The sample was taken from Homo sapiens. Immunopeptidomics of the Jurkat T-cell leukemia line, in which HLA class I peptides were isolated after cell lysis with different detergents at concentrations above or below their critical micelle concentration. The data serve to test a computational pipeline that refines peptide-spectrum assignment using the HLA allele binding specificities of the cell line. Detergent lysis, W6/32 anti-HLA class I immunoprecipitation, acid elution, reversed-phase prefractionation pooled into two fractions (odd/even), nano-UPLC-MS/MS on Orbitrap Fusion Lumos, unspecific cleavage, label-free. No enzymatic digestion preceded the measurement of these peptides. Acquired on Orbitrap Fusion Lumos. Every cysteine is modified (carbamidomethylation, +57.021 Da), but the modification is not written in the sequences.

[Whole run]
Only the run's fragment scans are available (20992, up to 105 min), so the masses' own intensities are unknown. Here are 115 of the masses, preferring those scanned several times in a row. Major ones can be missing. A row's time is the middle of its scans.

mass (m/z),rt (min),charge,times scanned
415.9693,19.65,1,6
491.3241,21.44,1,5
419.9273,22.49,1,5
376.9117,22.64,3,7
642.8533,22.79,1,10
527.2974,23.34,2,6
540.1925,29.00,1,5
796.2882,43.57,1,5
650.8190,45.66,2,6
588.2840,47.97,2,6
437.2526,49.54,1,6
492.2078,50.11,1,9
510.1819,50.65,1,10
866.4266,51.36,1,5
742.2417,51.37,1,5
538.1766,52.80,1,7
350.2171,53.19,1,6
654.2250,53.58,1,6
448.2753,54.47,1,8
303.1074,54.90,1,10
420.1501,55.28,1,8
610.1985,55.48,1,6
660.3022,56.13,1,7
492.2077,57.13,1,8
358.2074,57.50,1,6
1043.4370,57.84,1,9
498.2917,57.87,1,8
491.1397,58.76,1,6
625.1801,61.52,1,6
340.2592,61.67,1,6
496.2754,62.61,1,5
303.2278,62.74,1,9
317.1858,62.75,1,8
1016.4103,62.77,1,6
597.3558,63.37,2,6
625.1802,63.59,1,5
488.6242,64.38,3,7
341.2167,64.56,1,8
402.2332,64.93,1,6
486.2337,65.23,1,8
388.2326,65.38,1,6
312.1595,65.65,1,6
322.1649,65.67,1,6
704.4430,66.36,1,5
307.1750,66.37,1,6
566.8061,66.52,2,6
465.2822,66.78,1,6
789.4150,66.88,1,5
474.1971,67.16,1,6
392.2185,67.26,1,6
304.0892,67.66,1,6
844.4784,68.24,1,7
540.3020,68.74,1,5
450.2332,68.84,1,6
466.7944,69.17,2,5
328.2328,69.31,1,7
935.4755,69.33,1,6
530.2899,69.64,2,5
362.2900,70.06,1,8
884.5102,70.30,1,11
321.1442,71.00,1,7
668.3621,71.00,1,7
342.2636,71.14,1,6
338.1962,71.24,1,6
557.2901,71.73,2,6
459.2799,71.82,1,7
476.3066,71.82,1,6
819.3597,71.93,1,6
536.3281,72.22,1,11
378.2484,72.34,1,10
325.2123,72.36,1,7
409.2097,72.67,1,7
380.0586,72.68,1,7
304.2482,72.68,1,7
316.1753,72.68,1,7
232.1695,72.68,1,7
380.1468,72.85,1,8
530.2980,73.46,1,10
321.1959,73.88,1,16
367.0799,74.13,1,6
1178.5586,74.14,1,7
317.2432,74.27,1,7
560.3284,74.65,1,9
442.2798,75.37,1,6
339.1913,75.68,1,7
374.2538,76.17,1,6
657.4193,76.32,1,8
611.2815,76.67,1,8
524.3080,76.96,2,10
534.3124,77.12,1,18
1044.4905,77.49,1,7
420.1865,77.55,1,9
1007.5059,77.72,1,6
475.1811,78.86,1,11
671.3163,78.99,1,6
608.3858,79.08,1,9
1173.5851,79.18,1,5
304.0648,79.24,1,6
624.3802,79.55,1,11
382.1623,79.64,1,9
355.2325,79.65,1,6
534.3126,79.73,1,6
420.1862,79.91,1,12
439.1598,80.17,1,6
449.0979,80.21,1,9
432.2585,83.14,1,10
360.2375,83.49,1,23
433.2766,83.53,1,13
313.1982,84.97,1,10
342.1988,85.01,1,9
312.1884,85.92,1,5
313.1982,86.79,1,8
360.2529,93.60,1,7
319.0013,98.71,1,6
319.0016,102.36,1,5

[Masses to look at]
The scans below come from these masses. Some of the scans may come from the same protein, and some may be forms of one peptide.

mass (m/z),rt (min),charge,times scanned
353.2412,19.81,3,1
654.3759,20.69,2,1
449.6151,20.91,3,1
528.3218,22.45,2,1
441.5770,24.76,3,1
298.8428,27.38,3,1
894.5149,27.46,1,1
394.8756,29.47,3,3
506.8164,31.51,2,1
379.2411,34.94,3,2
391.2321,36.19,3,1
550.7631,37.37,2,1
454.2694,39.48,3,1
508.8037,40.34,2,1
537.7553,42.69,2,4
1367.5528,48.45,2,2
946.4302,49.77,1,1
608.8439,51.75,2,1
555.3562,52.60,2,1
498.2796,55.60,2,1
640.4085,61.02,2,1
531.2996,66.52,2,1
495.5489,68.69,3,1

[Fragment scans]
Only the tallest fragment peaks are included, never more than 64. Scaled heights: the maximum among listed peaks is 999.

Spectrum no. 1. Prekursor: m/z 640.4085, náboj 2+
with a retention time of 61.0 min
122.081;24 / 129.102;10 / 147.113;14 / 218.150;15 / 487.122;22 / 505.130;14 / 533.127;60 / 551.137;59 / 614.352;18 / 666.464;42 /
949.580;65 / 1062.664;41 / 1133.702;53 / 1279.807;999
Fragment annotation: 129.102 = y1-H2O | 147.113 = y1 | 218.150 = y2 | 614.352 = y6 | 666.464 = b6 | 949.580 = b9 | 1062.664 = b10 | 1133.702 = b11 | 1279.807 = prec
Best candidate: AVRLLLPGELAK (high)

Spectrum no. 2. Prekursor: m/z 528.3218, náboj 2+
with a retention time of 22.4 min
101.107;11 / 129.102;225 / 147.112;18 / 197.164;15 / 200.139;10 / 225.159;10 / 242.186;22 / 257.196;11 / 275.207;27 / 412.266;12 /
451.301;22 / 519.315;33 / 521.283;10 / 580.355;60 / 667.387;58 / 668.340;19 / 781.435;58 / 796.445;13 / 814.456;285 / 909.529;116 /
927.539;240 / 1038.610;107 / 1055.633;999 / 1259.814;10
Fragment annotation: 101.107 = a1 | 129.102 = y1-H2O | 147.112 = y1 | 225.159 = b2-NH3 | 242.186 = b2 | 257.196 = y2-H2O | 275.207 = y2 | 412.266 = y3 | 519.315 = prec-H2O++ | 580.355 = y5 | 667.387 = y6 | 781.435 = b7 | 796.445 = y7-H2O | 814.456 = y7 | 909.529 = b8 | 927.539 = y8 | 1055.633 = prec
Best candidate: KLFSPAHKK (very high)

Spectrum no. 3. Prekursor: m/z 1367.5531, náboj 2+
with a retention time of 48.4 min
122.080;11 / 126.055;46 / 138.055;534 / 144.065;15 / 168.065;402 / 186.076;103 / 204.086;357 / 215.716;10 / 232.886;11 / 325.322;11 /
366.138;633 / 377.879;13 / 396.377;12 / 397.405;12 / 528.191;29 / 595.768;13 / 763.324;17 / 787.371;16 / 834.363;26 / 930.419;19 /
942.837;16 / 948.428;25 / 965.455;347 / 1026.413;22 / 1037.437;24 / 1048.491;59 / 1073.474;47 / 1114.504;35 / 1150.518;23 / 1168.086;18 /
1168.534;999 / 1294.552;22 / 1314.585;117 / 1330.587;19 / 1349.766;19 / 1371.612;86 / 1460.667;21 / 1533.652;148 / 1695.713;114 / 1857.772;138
Fragment annotation: no assignments
Best candidate: none found

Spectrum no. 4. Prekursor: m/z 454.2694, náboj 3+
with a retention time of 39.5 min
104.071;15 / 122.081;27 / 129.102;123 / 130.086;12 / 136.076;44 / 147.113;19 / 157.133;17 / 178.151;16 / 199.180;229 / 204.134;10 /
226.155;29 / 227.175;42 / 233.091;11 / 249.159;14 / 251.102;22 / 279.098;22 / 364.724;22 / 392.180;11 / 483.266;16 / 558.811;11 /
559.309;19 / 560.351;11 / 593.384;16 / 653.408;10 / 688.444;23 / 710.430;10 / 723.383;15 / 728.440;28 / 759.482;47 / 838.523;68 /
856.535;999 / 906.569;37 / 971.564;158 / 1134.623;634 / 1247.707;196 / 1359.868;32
Fragment annotation: 129.102 = y1-H2O | 130.086 = y1-NH3 | 136.076 = imm Y | 147.113 = y1 | 199.180 = a2 | 204.134 = y2 | 227.175 = b2 | 251.102 = int(YD-CO) | 279.098 = int(YD) | 392.180 = int(IYD) | 558.811 = y10-H2O++ | 560.351 = y5 | 653.408 = int(PAKRIS) | 688.444 = y6 | 759.482 = y7 | 838.523 = y8-H2O | 856.535 = y8 | 971.564 = y9 | 1134.623 = y10 | 1247.707 = y11
Best candidate: LIYDPAKRISGK (very high)

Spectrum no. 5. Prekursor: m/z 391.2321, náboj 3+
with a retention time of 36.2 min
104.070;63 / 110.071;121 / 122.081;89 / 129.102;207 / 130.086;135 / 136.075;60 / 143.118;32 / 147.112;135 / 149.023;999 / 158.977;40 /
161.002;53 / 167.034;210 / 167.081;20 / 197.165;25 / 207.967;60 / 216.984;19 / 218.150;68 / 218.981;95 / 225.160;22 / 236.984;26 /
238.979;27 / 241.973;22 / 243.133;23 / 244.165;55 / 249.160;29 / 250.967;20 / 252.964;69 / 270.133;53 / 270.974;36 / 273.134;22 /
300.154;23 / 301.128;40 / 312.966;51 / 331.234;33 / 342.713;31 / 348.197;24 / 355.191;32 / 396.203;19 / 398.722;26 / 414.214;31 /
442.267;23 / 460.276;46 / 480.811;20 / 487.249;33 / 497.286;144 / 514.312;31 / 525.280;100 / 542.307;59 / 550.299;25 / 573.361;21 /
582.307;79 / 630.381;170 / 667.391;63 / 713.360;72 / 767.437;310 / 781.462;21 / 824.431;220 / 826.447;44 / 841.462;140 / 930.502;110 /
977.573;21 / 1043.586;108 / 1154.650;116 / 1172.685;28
Fragment annotation: 110.071 = imm H | 129.102 = y1-H2O | 130.086 = y1-NH3 | 136.075 = imm Y | 147.112 = y1 | 218.150 = y2 | 225.160 = b2-NH3 | 300.154 = int(GLE) | 331.234 = y3 | 348.197 = b6-NH3++ | 414.214 = int(LYH) | 442.267 = y4-H2O | 460.276 = y4 | 514.312 = a4 | 525.280 = b4-NH3 | 542.307 = b4 | 573.361 = y5 | 582.307 = b5-NH3 | 630.381 = y6 | 767.437 = y7 | 824.431 = b7-NH3 | 841.462 = b7 | 930.502 = y8 | 1043.586 = y9
Best candidate: KLYHGLELAK (very high)

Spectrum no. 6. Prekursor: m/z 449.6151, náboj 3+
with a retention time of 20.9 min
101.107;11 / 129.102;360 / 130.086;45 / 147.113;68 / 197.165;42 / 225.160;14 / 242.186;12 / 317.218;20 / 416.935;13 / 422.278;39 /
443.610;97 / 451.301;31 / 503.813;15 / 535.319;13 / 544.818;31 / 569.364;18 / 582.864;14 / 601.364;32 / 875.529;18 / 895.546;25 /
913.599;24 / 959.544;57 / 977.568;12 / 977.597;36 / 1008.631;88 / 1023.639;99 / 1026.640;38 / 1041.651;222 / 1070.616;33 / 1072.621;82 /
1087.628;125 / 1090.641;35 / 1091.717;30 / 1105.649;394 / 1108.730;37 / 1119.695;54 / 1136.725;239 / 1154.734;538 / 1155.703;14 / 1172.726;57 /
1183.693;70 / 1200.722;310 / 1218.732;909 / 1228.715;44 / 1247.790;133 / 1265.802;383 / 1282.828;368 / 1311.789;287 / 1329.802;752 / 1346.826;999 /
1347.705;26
Fragment annotation: 101.107 = a1 | 129.102 = y1-H2O | 130.086 = y1-NH3 | 147.113 = y1 | 225.160 = b2-NH3 | 242.186 = b2 | 317.218 = y3 | 443.610 = prec-H2O+++ | 535.319 = b9-H2O++ | 544.818 = y9-NH3++ | 913.599 = y8-CH4SO | 977.597 = y8 | 1023.639 = b9-CH4SO | 1041.651 = y9-CH4SO | 1070.616 = b9-NH3 | 1087.628 = b9 | 1105.649 = y9 | 1136.725 = b10-CH4SO | 1154.734 = y10-CH4SO | 1172.726 = a10 | 1183.693 = b10-NH3 | 1200.722 = b10 | 1218.732 = y10 | 1346.826 = prec
Best candidate: KLQTRKM[+15.9949]KGLK (very high)

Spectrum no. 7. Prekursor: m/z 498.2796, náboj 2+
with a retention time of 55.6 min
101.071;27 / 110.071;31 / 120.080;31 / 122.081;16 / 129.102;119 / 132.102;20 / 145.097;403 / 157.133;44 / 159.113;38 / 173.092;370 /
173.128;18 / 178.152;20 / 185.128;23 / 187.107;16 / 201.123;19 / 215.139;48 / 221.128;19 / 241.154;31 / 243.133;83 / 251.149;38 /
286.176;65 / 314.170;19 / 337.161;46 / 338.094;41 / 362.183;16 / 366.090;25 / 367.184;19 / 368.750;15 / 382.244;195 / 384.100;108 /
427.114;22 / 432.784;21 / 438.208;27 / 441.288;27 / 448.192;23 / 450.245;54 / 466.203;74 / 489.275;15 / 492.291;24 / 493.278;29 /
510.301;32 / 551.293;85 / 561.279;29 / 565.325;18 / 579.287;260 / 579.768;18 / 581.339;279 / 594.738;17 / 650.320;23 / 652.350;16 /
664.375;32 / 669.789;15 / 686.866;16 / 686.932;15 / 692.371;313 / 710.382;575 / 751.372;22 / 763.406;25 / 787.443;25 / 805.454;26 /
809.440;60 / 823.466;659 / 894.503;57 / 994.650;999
Fragment annotation: 101.071 = imm Q | 110.071 = imm H | 132.102 = y1 | 145.097 = a2 | 157.133 = int(AI-CO) | 173.092 = b2 | 185.128 = int(AI) | 215.139 = int(IE-CO) | 243.133 = int(IE) | 251.149 = int(HL) | 286.176 = b3 | 314.170 = int(AIE) | 337.161 = int(AQH) | 367.184 = b7-H2O++ | 382.244 = y3 | 450.245 = int(AQHL) | 466.203 = int(EAQH) | 489.275 = prec-H2O++ | 492.291 = y4-H2O | 493.278 = y4-NH3 | 510.301 = y4 | 581.339 = y5 | 692.371 = y6-H2O | 710.382 = y6 | 751.372 = b7 | 805.454 = y7-H2O | 823.466 = y7 | 894.503 = y8
Best candidate: TAIEAQHLL (very high)

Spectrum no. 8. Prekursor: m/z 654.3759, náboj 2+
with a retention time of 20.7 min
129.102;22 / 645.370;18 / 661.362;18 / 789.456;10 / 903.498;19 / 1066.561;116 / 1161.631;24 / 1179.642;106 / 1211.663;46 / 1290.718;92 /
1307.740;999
Fragment annotation: 129.102 = y1-H2O | 645.370 = prec-H2O++ | 661.362 = y5 | 789.456 = y6 | 903.498 = y7 | 1066.561 = y8 | 1161.631 = b9 | 1179.642 = y9 | 1307.740 = prec
Best candidate: KIYNKTQREK (very high)

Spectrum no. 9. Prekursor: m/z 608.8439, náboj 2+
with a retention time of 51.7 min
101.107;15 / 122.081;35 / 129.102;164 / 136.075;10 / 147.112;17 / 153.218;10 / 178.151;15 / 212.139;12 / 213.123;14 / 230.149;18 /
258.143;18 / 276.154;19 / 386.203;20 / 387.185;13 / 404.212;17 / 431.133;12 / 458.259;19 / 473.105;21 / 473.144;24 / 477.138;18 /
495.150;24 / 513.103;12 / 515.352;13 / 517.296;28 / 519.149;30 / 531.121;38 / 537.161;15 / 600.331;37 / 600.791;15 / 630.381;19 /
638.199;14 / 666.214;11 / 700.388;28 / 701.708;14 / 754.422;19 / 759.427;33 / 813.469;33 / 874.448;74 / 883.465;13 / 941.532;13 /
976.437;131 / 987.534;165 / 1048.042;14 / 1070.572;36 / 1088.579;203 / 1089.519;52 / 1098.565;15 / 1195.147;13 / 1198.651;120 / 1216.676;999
Fragment annotation: 101.107 = a1 | 129.102 = y1-H2O | 147.112 = y1 | 212.139 = b2-H2O | 213.123 = b2-NH3 | 230.149 = b2 | 258.143 = y2-H2O | 276.154 = y2 | 386.203 = y3-H2O | 387.185 = y3-NH3 | 404.212 = y3 | 458.259 = b4 | 517.296 = y4 | 600.331 = prec-NH3++ | 630.381 = y5 | 700.388 = b6 | 759.427 = y6 | 813.469 = b7 | 874.448 = y7 | 941.532 = b8 | 987.534 = y8 | 1070.572 = b9 | 1088.579 = y9 | 1216.676 = prec
Best candidate: KTLDEILQEK (very high)

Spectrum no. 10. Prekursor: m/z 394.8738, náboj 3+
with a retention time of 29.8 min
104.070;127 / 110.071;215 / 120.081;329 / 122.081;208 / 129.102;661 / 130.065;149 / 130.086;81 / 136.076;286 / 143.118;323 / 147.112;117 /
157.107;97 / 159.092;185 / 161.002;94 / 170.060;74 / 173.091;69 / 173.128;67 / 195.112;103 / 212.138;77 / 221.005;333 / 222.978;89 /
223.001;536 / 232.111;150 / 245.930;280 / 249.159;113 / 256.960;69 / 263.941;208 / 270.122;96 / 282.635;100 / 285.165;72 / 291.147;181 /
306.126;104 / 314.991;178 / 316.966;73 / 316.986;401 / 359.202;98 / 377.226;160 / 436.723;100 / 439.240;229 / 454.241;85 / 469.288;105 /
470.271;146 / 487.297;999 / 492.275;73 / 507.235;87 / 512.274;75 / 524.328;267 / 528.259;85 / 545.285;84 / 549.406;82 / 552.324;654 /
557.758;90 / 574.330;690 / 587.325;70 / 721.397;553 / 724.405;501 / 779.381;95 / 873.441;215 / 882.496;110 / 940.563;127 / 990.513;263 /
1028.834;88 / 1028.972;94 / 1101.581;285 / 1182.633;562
Fragment annotation: 120.081 = imm F | 129.102 = y1-H2O | 130.086 = y1-NH3 | 147.112 = y1 | 159.092 = imm W | 212.138 = b2-CH4SO | 454.241 = y7++ | 469.288 = y4-H2O | 470.271 = y4-NH3 | 487.297 = y4 | 545.285 = b4-CH4SO | 574.330 = y5 | 721.397 = y6 | 990.513 = y8-CH4SO
Best candidate: KM[+15.9949]WFSPRSK (very high)

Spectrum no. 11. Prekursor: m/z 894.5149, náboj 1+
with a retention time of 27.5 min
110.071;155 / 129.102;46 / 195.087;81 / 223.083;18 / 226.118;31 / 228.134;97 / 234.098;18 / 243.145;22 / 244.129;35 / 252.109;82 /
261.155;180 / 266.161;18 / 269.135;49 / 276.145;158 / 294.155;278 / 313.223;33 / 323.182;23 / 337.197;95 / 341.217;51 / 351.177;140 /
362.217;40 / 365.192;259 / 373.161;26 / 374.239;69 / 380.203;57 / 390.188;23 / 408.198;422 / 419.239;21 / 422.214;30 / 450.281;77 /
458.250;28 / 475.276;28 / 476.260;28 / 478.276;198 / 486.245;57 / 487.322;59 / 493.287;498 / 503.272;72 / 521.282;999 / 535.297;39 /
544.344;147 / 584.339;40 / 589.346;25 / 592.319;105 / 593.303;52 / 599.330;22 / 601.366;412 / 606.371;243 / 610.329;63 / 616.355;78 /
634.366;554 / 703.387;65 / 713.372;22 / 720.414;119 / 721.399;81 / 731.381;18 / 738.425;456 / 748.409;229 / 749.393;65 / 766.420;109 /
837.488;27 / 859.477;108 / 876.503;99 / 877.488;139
Fragment annotation: 110.071 = imm H | 129.102 = a2 | 195.087 = int(HG) | 228.134 = int(IN) | 243.145 = y2-H2O | 252.109 = int(HGG) | 261.155 = y2 | 266.161 = a3 | 294.155 = b3 | 323.182 = a4 | 341.217 = int(LIN) | 351.177 = b4 | 365.192 = int(HGGL) | 374.239 = y3 | 380.203 = a5 | 390.188 = b5-H2O | 408.198 = b5 | 487.322 = y4 | 493.287 = a6 | 503.272 = b6-H2O | 521.282 = b6 | 544.344 = y5 | 584.339 = y6-NH3 | 601.366 = y6 | 606.371 = a7 | 616.355 = b7-H2O | 634.366 = b7 | 720.414 = a8 | 721.399 = y7-NH3 | 731.381 = b8-NH3 | 738.425 = y7 | 748.409 = b8 | 837.488 = y8 | 876.503 = prec-H2O | 877.488 = prec-NH3
Best candidate: GVHGGLINK (moderate) or GVHGGILNK (very low)
Mass alone cannot separate the I and L versions.

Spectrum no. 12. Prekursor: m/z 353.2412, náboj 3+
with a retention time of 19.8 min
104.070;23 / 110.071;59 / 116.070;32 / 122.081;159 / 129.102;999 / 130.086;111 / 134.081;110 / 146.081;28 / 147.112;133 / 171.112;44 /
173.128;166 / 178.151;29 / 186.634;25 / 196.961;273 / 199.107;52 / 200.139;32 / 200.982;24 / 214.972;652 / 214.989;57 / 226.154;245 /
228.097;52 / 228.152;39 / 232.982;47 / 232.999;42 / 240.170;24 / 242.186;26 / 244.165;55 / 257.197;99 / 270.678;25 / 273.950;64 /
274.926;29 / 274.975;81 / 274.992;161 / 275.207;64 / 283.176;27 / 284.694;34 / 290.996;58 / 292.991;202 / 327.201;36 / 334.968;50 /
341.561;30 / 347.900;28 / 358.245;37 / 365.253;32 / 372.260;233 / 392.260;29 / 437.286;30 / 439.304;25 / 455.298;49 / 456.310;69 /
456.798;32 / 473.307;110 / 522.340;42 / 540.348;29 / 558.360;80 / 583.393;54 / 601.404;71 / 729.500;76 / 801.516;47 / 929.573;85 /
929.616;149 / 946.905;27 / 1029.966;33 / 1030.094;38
Fragment annotation: 129.102 = y1-H2O | 130.086 = y1-NH3 | 147.112 = y1 | 186.634 = y3++ | 199.107 = b2-NH3 | 228.152 = y4-H2O++ | 257.197 = y2-H2O | 275.207 = y2 | 284.694 = b5-NH3++ | 327.201 = int(KTP) | 358.245 = int(KKT) | 365.253 = y6++ | 372.260 = y3 | 392.260 = b7++ | 439.304 = b4-H2O | 455.298 = y4-H2O | 456.310 = b8++ | 456.798 = y8-NH3++ | 473.307 = y4 | 583.393 = y5-H2O | 601.404 = y5 | 729.500 = y6 | 929.616 = y8
Best candidate: KSIKKTPKK (very high)

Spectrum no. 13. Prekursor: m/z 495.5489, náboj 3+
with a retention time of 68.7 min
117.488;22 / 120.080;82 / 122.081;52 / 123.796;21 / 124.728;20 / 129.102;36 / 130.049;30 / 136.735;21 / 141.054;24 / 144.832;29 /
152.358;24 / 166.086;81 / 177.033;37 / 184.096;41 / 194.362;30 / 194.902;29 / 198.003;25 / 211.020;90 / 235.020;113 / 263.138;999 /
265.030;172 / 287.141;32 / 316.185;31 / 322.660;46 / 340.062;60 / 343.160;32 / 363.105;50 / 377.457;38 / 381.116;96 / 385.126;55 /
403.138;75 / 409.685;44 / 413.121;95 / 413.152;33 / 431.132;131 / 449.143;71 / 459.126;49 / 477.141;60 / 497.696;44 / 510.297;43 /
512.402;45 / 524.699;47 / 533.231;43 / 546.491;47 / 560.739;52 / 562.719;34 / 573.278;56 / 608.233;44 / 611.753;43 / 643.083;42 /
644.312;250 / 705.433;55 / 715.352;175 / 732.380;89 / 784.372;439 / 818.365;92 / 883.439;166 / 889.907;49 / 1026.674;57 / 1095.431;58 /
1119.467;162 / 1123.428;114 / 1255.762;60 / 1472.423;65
Fragment annotation: no assignments
Best candidate: unidentified

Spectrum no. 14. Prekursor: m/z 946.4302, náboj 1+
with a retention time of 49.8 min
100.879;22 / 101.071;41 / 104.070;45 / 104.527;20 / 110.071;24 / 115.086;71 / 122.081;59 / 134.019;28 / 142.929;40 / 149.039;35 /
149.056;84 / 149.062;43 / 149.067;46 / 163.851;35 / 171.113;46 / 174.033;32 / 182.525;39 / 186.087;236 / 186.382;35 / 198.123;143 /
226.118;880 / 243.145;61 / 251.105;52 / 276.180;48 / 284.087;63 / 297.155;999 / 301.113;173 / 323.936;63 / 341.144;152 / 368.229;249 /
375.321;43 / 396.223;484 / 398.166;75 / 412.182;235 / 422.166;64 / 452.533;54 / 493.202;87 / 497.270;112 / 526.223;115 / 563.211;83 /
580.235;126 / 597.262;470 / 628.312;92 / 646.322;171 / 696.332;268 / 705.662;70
Fragment annotation: 101.071 = imm Q | 186.087 = b2 | 251.105 = y2 | 297.155 = int(PQA) | 301.113 = b3 | 341.144 = int(DPQ) | 396.223 = int(PQAV) | 398.166 = b4 | 412.182 = int(ADPQ) | 497.270 = int(PQAVT) | 526.223 = b5 | 580.235 = b6-NH3 | 597.262 = b6 | 628.312 = y6-H2O | 646.322 = y6 | 696.332 = b7
Best candidate: NADPQAVTM (very high)

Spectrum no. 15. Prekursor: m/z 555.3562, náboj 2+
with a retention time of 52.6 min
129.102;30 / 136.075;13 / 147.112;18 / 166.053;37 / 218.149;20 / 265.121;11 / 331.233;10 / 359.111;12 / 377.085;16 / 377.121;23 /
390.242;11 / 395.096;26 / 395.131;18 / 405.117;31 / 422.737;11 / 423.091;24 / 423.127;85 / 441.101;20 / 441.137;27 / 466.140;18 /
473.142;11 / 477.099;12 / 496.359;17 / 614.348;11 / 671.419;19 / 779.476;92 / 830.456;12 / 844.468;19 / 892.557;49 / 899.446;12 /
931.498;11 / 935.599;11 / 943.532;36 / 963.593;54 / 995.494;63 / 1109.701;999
Relative to scan 1, the neutral mass is about 170.10 Da lighter. The peaks in common include that scan's y1, y2 and y6. Moved by the same mass: scan 1's b6 to 496.359 (b4 here), b9 to 779.476 (b7 here), b10 to 892.557 (b8 here), b11 to 963.593 (b9 here).
Fragment annotation: 129.102 = y1-H2O | 147.112 = y1 | 218.149 = y2 | 331.233 = y3 | 390.242 = b7++ | 496.359 = b4 | 614.348 = y6 | 779.476 = b7 | 892.557 = b8 | 935.599 = a9 | 963.593 = b9 | 1109.701 = prec
Best candidate: RLLLPGELAK (high)

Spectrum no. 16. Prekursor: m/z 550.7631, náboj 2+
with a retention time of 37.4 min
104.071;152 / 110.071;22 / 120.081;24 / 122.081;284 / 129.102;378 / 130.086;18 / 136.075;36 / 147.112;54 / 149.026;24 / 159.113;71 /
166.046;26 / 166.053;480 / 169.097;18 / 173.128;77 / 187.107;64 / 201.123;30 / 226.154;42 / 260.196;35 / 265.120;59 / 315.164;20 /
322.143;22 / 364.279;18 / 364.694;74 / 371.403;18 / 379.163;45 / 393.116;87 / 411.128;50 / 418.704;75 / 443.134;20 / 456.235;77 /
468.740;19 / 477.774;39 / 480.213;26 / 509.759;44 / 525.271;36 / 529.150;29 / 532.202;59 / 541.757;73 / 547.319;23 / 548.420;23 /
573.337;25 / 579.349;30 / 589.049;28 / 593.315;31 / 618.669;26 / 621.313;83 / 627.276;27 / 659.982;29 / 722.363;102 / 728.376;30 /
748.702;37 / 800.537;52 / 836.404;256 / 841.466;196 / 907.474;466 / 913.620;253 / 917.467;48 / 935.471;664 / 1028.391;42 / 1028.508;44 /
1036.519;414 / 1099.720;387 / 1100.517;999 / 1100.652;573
Fragment annotation: 110.071 = imm H | 120.081 = imm F | 166.053 = y1 | 201.123 = y2-CH4SO | 265.120 = y2 | 315.164 = y4-CH4SO | 322.143 = y3 | 379.163 = y4 | 418.704 = b8++ | 456.235 = b4-H2O | 480.213 = y5 | 541.757 = prec-H2O++ | 593.315 = a5 | 621.313 = b5 | 627.276 = y6 | 722.363 = b6 | 836.404 = b8 | 907.474 = a9 | 917.467 = b9-H2O | 935.471 = b9 | 1100.517 = prec
Best candidate: [-17.0265]-QPKHFTGGVM[+15.9949] (very high)

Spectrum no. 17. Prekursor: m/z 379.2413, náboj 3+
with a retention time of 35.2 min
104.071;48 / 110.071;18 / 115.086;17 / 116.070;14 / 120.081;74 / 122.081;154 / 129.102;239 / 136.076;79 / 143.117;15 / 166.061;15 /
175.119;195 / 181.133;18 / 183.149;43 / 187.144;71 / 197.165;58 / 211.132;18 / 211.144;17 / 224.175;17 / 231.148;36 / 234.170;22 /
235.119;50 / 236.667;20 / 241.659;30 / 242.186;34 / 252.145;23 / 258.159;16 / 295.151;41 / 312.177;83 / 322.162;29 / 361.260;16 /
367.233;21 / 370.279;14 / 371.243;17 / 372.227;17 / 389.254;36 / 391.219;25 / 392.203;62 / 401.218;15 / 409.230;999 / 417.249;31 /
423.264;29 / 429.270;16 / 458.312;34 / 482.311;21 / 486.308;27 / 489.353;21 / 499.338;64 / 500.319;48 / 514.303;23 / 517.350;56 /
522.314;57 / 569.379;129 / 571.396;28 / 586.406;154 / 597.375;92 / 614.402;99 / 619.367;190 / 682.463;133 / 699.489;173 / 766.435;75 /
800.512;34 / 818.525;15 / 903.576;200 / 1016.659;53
Fragment annotation: 110.071 = imm H | 120.081 = imm F | 175.119 = y1 | 183.149 = int(PL-CO) | 211.144 = int(PL) | 224.175 = b2-H2O | 235.119 = int(PH) | 242.186 = b2 | 295.151 = y2-NH3 | 312.177 = y2 | 370.279 = b3 | 389.254 = int(IKF) | 391.219 = y3-H2O | 392.203 = y3-NH3 | 409.230 = y3 | 486.308 = int(IKFP) | 489.353 = a4 | 499.338 = b4-H2O | 500.319 = b4-NH3 | 517.350 = b4 | 522.314 = y4 | 586.406 = a5 | 597.375 = b5-NH3 | 614.402 = b5 | 619.367 = y5 | 766.435 = y6
Best candidate: KIKFPLPHR (very high)

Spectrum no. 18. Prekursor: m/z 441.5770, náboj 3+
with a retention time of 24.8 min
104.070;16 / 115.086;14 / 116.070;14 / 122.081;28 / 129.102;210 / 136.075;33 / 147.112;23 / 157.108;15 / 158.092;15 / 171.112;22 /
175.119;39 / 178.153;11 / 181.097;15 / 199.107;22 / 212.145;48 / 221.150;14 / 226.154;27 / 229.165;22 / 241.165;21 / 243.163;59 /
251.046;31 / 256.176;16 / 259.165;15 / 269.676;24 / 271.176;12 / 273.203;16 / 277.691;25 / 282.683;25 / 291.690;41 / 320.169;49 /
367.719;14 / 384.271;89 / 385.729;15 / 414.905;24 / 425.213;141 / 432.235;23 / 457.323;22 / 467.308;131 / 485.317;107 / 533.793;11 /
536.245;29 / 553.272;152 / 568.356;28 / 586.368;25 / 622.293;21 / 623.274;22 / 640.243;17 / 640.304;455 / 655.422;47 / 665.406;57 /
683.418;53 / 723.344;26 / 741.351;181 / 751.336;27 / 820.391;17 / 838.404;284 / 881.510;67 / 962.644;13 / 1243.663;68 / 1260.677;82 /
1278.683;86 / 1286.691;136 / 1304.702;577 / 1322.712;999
Fragment annotation: 136.075 = imm Y | 157.108 = y1-H2O | 158.092 = y1-NH3 | 171.112 = int(TP-CO) | 175.119 = y1 | 181.097 = int(TP-H2O) | 199.107 = int(TP) | 243.163 = b4++ | 256.176 = b2 | 282.683 = b5-H2O++ | 291.690 = b5++ | 320.169 = y2-H2O | 384.271 = b3 | 385.729 = b7++ | 425.213 = y3 | 457.323 = a4 | 467.308 = b4-H2O | 485.317 = b4 | 536.245 = y4-NH3 | 553.272 = y4 | 622.293 = y5-H2O | 623.274 = y5-NH3 | 640.304 = y5 | 655.422 = a6 | 665.406 = b6-H2O | 683.418 = b6 | 723.344 = y6-H2O | 741.351 = y6 | 820.391 = y7-H2O | 838.404 = y7 | 1322.712 = prec
Best candidate: RVKTPTSQSYR (very high)

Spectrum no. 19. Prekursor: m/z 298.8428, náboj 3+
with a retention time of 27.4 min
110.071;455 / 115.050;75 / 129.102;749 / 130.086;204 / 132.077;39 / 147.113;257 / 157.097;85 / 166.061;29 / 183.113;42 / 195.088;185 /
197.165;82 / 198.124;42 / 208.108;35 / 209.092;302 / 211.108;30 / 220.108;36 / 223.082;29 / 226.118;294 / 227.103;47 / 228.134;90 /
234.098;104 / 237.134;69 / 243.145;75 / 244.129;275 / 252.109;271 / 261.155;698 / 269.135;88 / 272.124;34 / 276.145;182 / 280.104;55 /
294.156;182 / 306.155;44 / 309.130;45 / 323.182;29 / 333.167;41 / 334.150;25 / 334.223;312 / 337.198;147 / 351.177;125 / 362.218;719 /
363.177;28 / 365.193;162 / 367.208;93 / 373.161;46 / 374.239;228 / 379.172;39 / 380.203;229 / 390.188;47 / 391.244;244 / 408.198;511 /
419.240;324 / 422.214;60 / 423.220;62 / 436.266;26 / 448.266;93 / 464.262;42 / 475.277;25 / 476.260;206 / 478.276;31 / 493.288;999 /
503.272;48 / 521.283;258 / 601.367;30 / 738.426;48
Fragment annotation: 110.071 = imm H | 115.050 = int(GG) | 129.102 = a2 | 130.086 = y1-NH3 | 147.113 = y1 | 157.097 = b2 | 195.088 = int(HG) | 228.134 = int(IN) | 237.134 = int(VH) | 243.145 = y2-H2O | 244.129 = y2-NH3 | 252.109 = int(HGG) | 261.155 = y2 | 276.145 = b3-H2O | 294.156 = b3 | 323.182 = a4 | 333.167 = b4-H2O | 351.177 = b4 | 365.193 = int(HGGL) | 374.239 = y3 | 380.203 = a5 | 390.188 = b5-H2O | 408.198 = b5 | 493.288 = a6 | 503.272 = b6-H2O | 521.283 = b6 | 601.367 = y6 | 738.426 = y7
Best candidate: GVHGGLINK (moderate) or GVHGGILNK (very low)
Mass alone cannot separate the I and L versions.

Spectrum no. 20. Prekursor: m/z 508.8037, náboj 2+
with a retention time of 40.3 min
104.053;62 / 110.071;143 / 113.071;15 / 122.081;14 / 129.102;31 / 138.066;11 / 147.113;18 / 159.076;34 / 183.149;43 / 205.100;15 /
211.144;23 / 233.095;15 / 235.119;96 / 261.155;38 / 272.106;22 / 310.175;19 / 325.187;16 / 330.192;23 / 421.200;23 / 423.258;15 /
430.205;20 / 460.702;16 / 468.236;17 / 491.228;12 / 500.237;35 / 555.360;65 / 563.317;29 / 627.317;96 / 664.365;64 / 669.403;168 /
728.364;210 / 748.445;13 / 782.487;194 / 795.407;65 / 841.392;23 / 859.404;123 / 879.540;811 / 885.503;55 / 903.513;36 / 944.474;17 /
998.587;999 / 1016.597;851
Fragment annotation: 110.071 = imm H | 235.119 = b2 | 325.187 = int(PIN) | 330.192 = b3-H2O | 555.360 = y5 | 669.403 = y6 | 782.487 = y7 | 879.540 = y8 | 885.503 = b8 | 1016.597 = prec
Best candidate: HPINPRVAL (very high)
Likely also present: GTMTGM[+15.9949]LYK/2 at m/z 509.24, with 147.113 = y1 | 159.076 = b2 | 310.175 = y2 | 423.258 = y3 | 627.317 = y5 | 728.364 = y6 | 859.404 = y7

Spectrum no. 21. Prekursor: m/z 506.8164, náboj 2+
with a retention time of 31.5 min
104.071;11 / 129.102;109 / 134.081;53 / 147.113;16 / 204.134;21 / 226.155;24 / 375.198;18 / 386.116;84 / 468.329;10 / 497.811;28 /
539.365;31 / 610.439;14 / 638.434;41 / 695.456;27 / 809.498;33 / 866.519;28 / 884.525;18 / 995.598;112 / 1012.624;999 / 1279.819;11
Fragment annotation: 129.102 = y1-H2O | 147.113 = y1 | 204.134 = y2 | 375.198 = y4 | 468.329 = b4 | 497.811 = prec-H2O++ | 539.365 = b5 | 610.439 = a6 | 638.434 = b6 | 695.456 = b7 | 809.498 = b8 | 866.519 = b9 | 1012.624 = prec
Best candidate: RVLVAVGNGK (high)

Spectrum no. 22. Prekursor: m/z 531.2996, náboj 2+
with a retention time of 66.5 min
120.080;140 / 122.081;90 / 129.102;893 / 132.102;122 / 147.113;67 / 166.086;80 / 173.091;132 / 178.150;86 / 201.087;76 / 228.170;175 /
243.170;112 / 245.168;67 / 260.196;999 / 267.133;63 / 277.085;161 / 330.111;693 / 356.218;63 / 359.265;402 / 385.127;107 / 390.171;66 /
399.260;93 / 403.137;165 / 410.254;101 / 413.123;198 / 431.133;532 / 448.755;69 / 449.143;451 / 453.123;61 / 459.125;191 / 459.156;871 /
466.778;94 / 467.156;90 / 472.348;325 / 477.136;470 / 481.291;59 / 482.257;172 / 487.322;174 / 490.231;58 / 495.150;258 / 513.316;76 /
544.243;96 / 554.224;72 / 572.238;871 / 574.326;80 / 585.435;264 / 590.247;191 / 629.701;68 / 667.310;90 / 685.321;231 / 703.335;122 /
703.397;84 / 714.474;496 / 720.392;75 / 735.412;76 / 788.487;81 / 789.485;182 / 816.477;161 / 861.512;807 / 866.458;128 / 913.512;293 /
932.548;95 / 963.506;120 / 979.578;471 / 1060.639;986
Fragment annotation: 132.102 = y1 | 173.091 = a2 | 201.087 = b2 | 228.170 = int(VK) | 243.170 = y2-NH3 | 260.196 = y2 | 277.085 = int(M[+15.9949]E) | 330.111 = b3-H2O | 356.218 = int(ELI) | 359.265 = y3 | 390.171 = int(M[+15.9949]EL) | 459.156 = b4-H2O | 466.778 = y8++ | 472.348 = y4 | 572.238 = b5-H2O | 585.435 = y5 | 590.247 = b5 | 685.321 = b6-H2O | 703.335 = b6 | 714.474 = y6 | 861.512 = y7 | 932.548 = y8
Best candidate: EAM[+15.9949]ELIVKL (very high)

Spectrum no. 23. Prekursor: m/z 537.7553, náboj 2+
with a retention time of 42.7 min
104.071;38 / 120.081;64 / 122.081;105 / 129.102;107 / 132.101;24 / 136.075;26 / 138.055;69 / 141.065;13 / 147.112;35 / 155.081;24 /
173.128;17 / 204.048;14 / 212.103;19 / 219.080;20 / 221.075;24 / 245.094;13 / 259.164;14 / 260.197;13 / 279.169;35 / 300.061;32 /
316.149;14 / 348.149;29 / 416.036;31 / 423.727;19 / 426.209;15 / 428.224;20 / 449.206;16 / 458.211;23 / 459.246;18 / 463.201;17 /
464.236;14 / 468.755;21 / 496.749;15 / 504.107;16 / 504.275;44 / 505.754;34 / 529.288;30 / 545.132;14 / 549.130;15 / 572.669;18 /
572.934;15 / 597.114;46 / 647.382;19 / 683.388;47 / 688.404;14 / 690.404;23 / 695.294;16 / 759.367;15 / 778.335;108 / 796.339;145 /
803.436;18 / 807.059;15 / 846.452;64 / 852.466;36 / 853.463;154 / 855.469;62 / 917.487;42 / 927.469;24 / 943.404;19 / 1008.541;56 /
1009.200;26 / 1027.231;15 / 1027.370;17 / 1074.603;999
Fragment annotation: 120.081 = imm F | 132.101 = y1 | 245.094 = b2 | 279.169 = y2 | 348.149 = b6++ | 463.201 = b8-H2O++ | 464.236 = y8++ | 505.754 = prec-CH4SO++ | 695.294 = b6 | 759.367 = y6 | 778.335 = b7-H2O | 796.339 = b7 | 927.469 = y8 | 943.404 = b8
Best candidate: M[+15.9949]PANHQTFL (very high)

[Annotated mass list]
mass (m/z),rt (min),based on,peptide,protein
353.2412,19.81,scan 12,KSIKKTPKK,H1-3
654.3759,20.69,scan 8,KIYNKTQREK,TOP1
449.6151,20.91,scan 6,KLQTRKM[+15.9949]KGLK,RPF2
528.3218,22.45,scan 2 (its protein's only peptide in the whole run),KLFSPAHKK,NEIL3 (rests on one peptide)
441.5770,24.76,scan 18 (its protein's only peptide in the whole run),RVKTPTSQSYR,ZNF281 (rests on one peptide)
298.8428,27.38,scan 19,GVHGGLINK (I or L uncertain),PFN1 (or a close relative)
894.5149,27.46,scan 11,GVHGGLINK (I or L uncertain),PFN1 (or a close relative)
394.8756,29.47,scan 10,KM[+15.9949]WFSPRSK,BARD1
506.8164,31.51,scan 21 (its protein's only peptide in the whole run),RVLVAVGNGK,MRPS5 (rests on one peptide)
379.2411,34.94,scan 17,KIKFPLPHR,RPL18A
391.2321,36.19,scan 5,KLYHGLELAK,CDC45
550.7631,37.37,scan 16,[-17.0265]-QPKHFTGGVM[+15.9949],HELLS
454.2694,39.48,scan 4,LIYDPAKRISGK,CDK1
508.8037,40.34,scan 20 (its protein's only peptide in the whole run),HPINPRVAL,CXXC1 (rests on one peptide)
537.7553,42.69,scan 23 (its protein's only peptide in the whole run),M[+15.9949]PANHQTFL,ATOSA (rests on one peptide)
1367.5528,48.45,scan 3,unassigned,-
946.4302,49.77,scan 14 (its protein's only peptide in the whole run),NADPQAVTM,MAGED2 (rests on one peptide)
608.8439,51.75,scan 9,KTLDEILQEK,CDK11A (or a close relative)
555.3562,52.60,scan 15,RLLLPGELAK,H2BC5 (or a close relative)
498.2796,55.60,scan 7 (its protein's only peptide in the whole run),TAIEAQHLL,GYS1 (rests on one peptide)
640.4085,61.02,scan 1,AVRLLLPGELAK,H2BC5 (or a close relative)
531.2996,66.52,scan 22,EAM[+15.9949]ELIVKL,RIOK2
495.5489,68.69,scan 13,unassigned,-

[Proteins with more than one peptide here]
- Scans 1 and 15: 2 peptides of Histone H2B type 1-D (H2BC5, P58876). These scans cover residues 98-109 of its 126 residues. Each could also come from a close relative.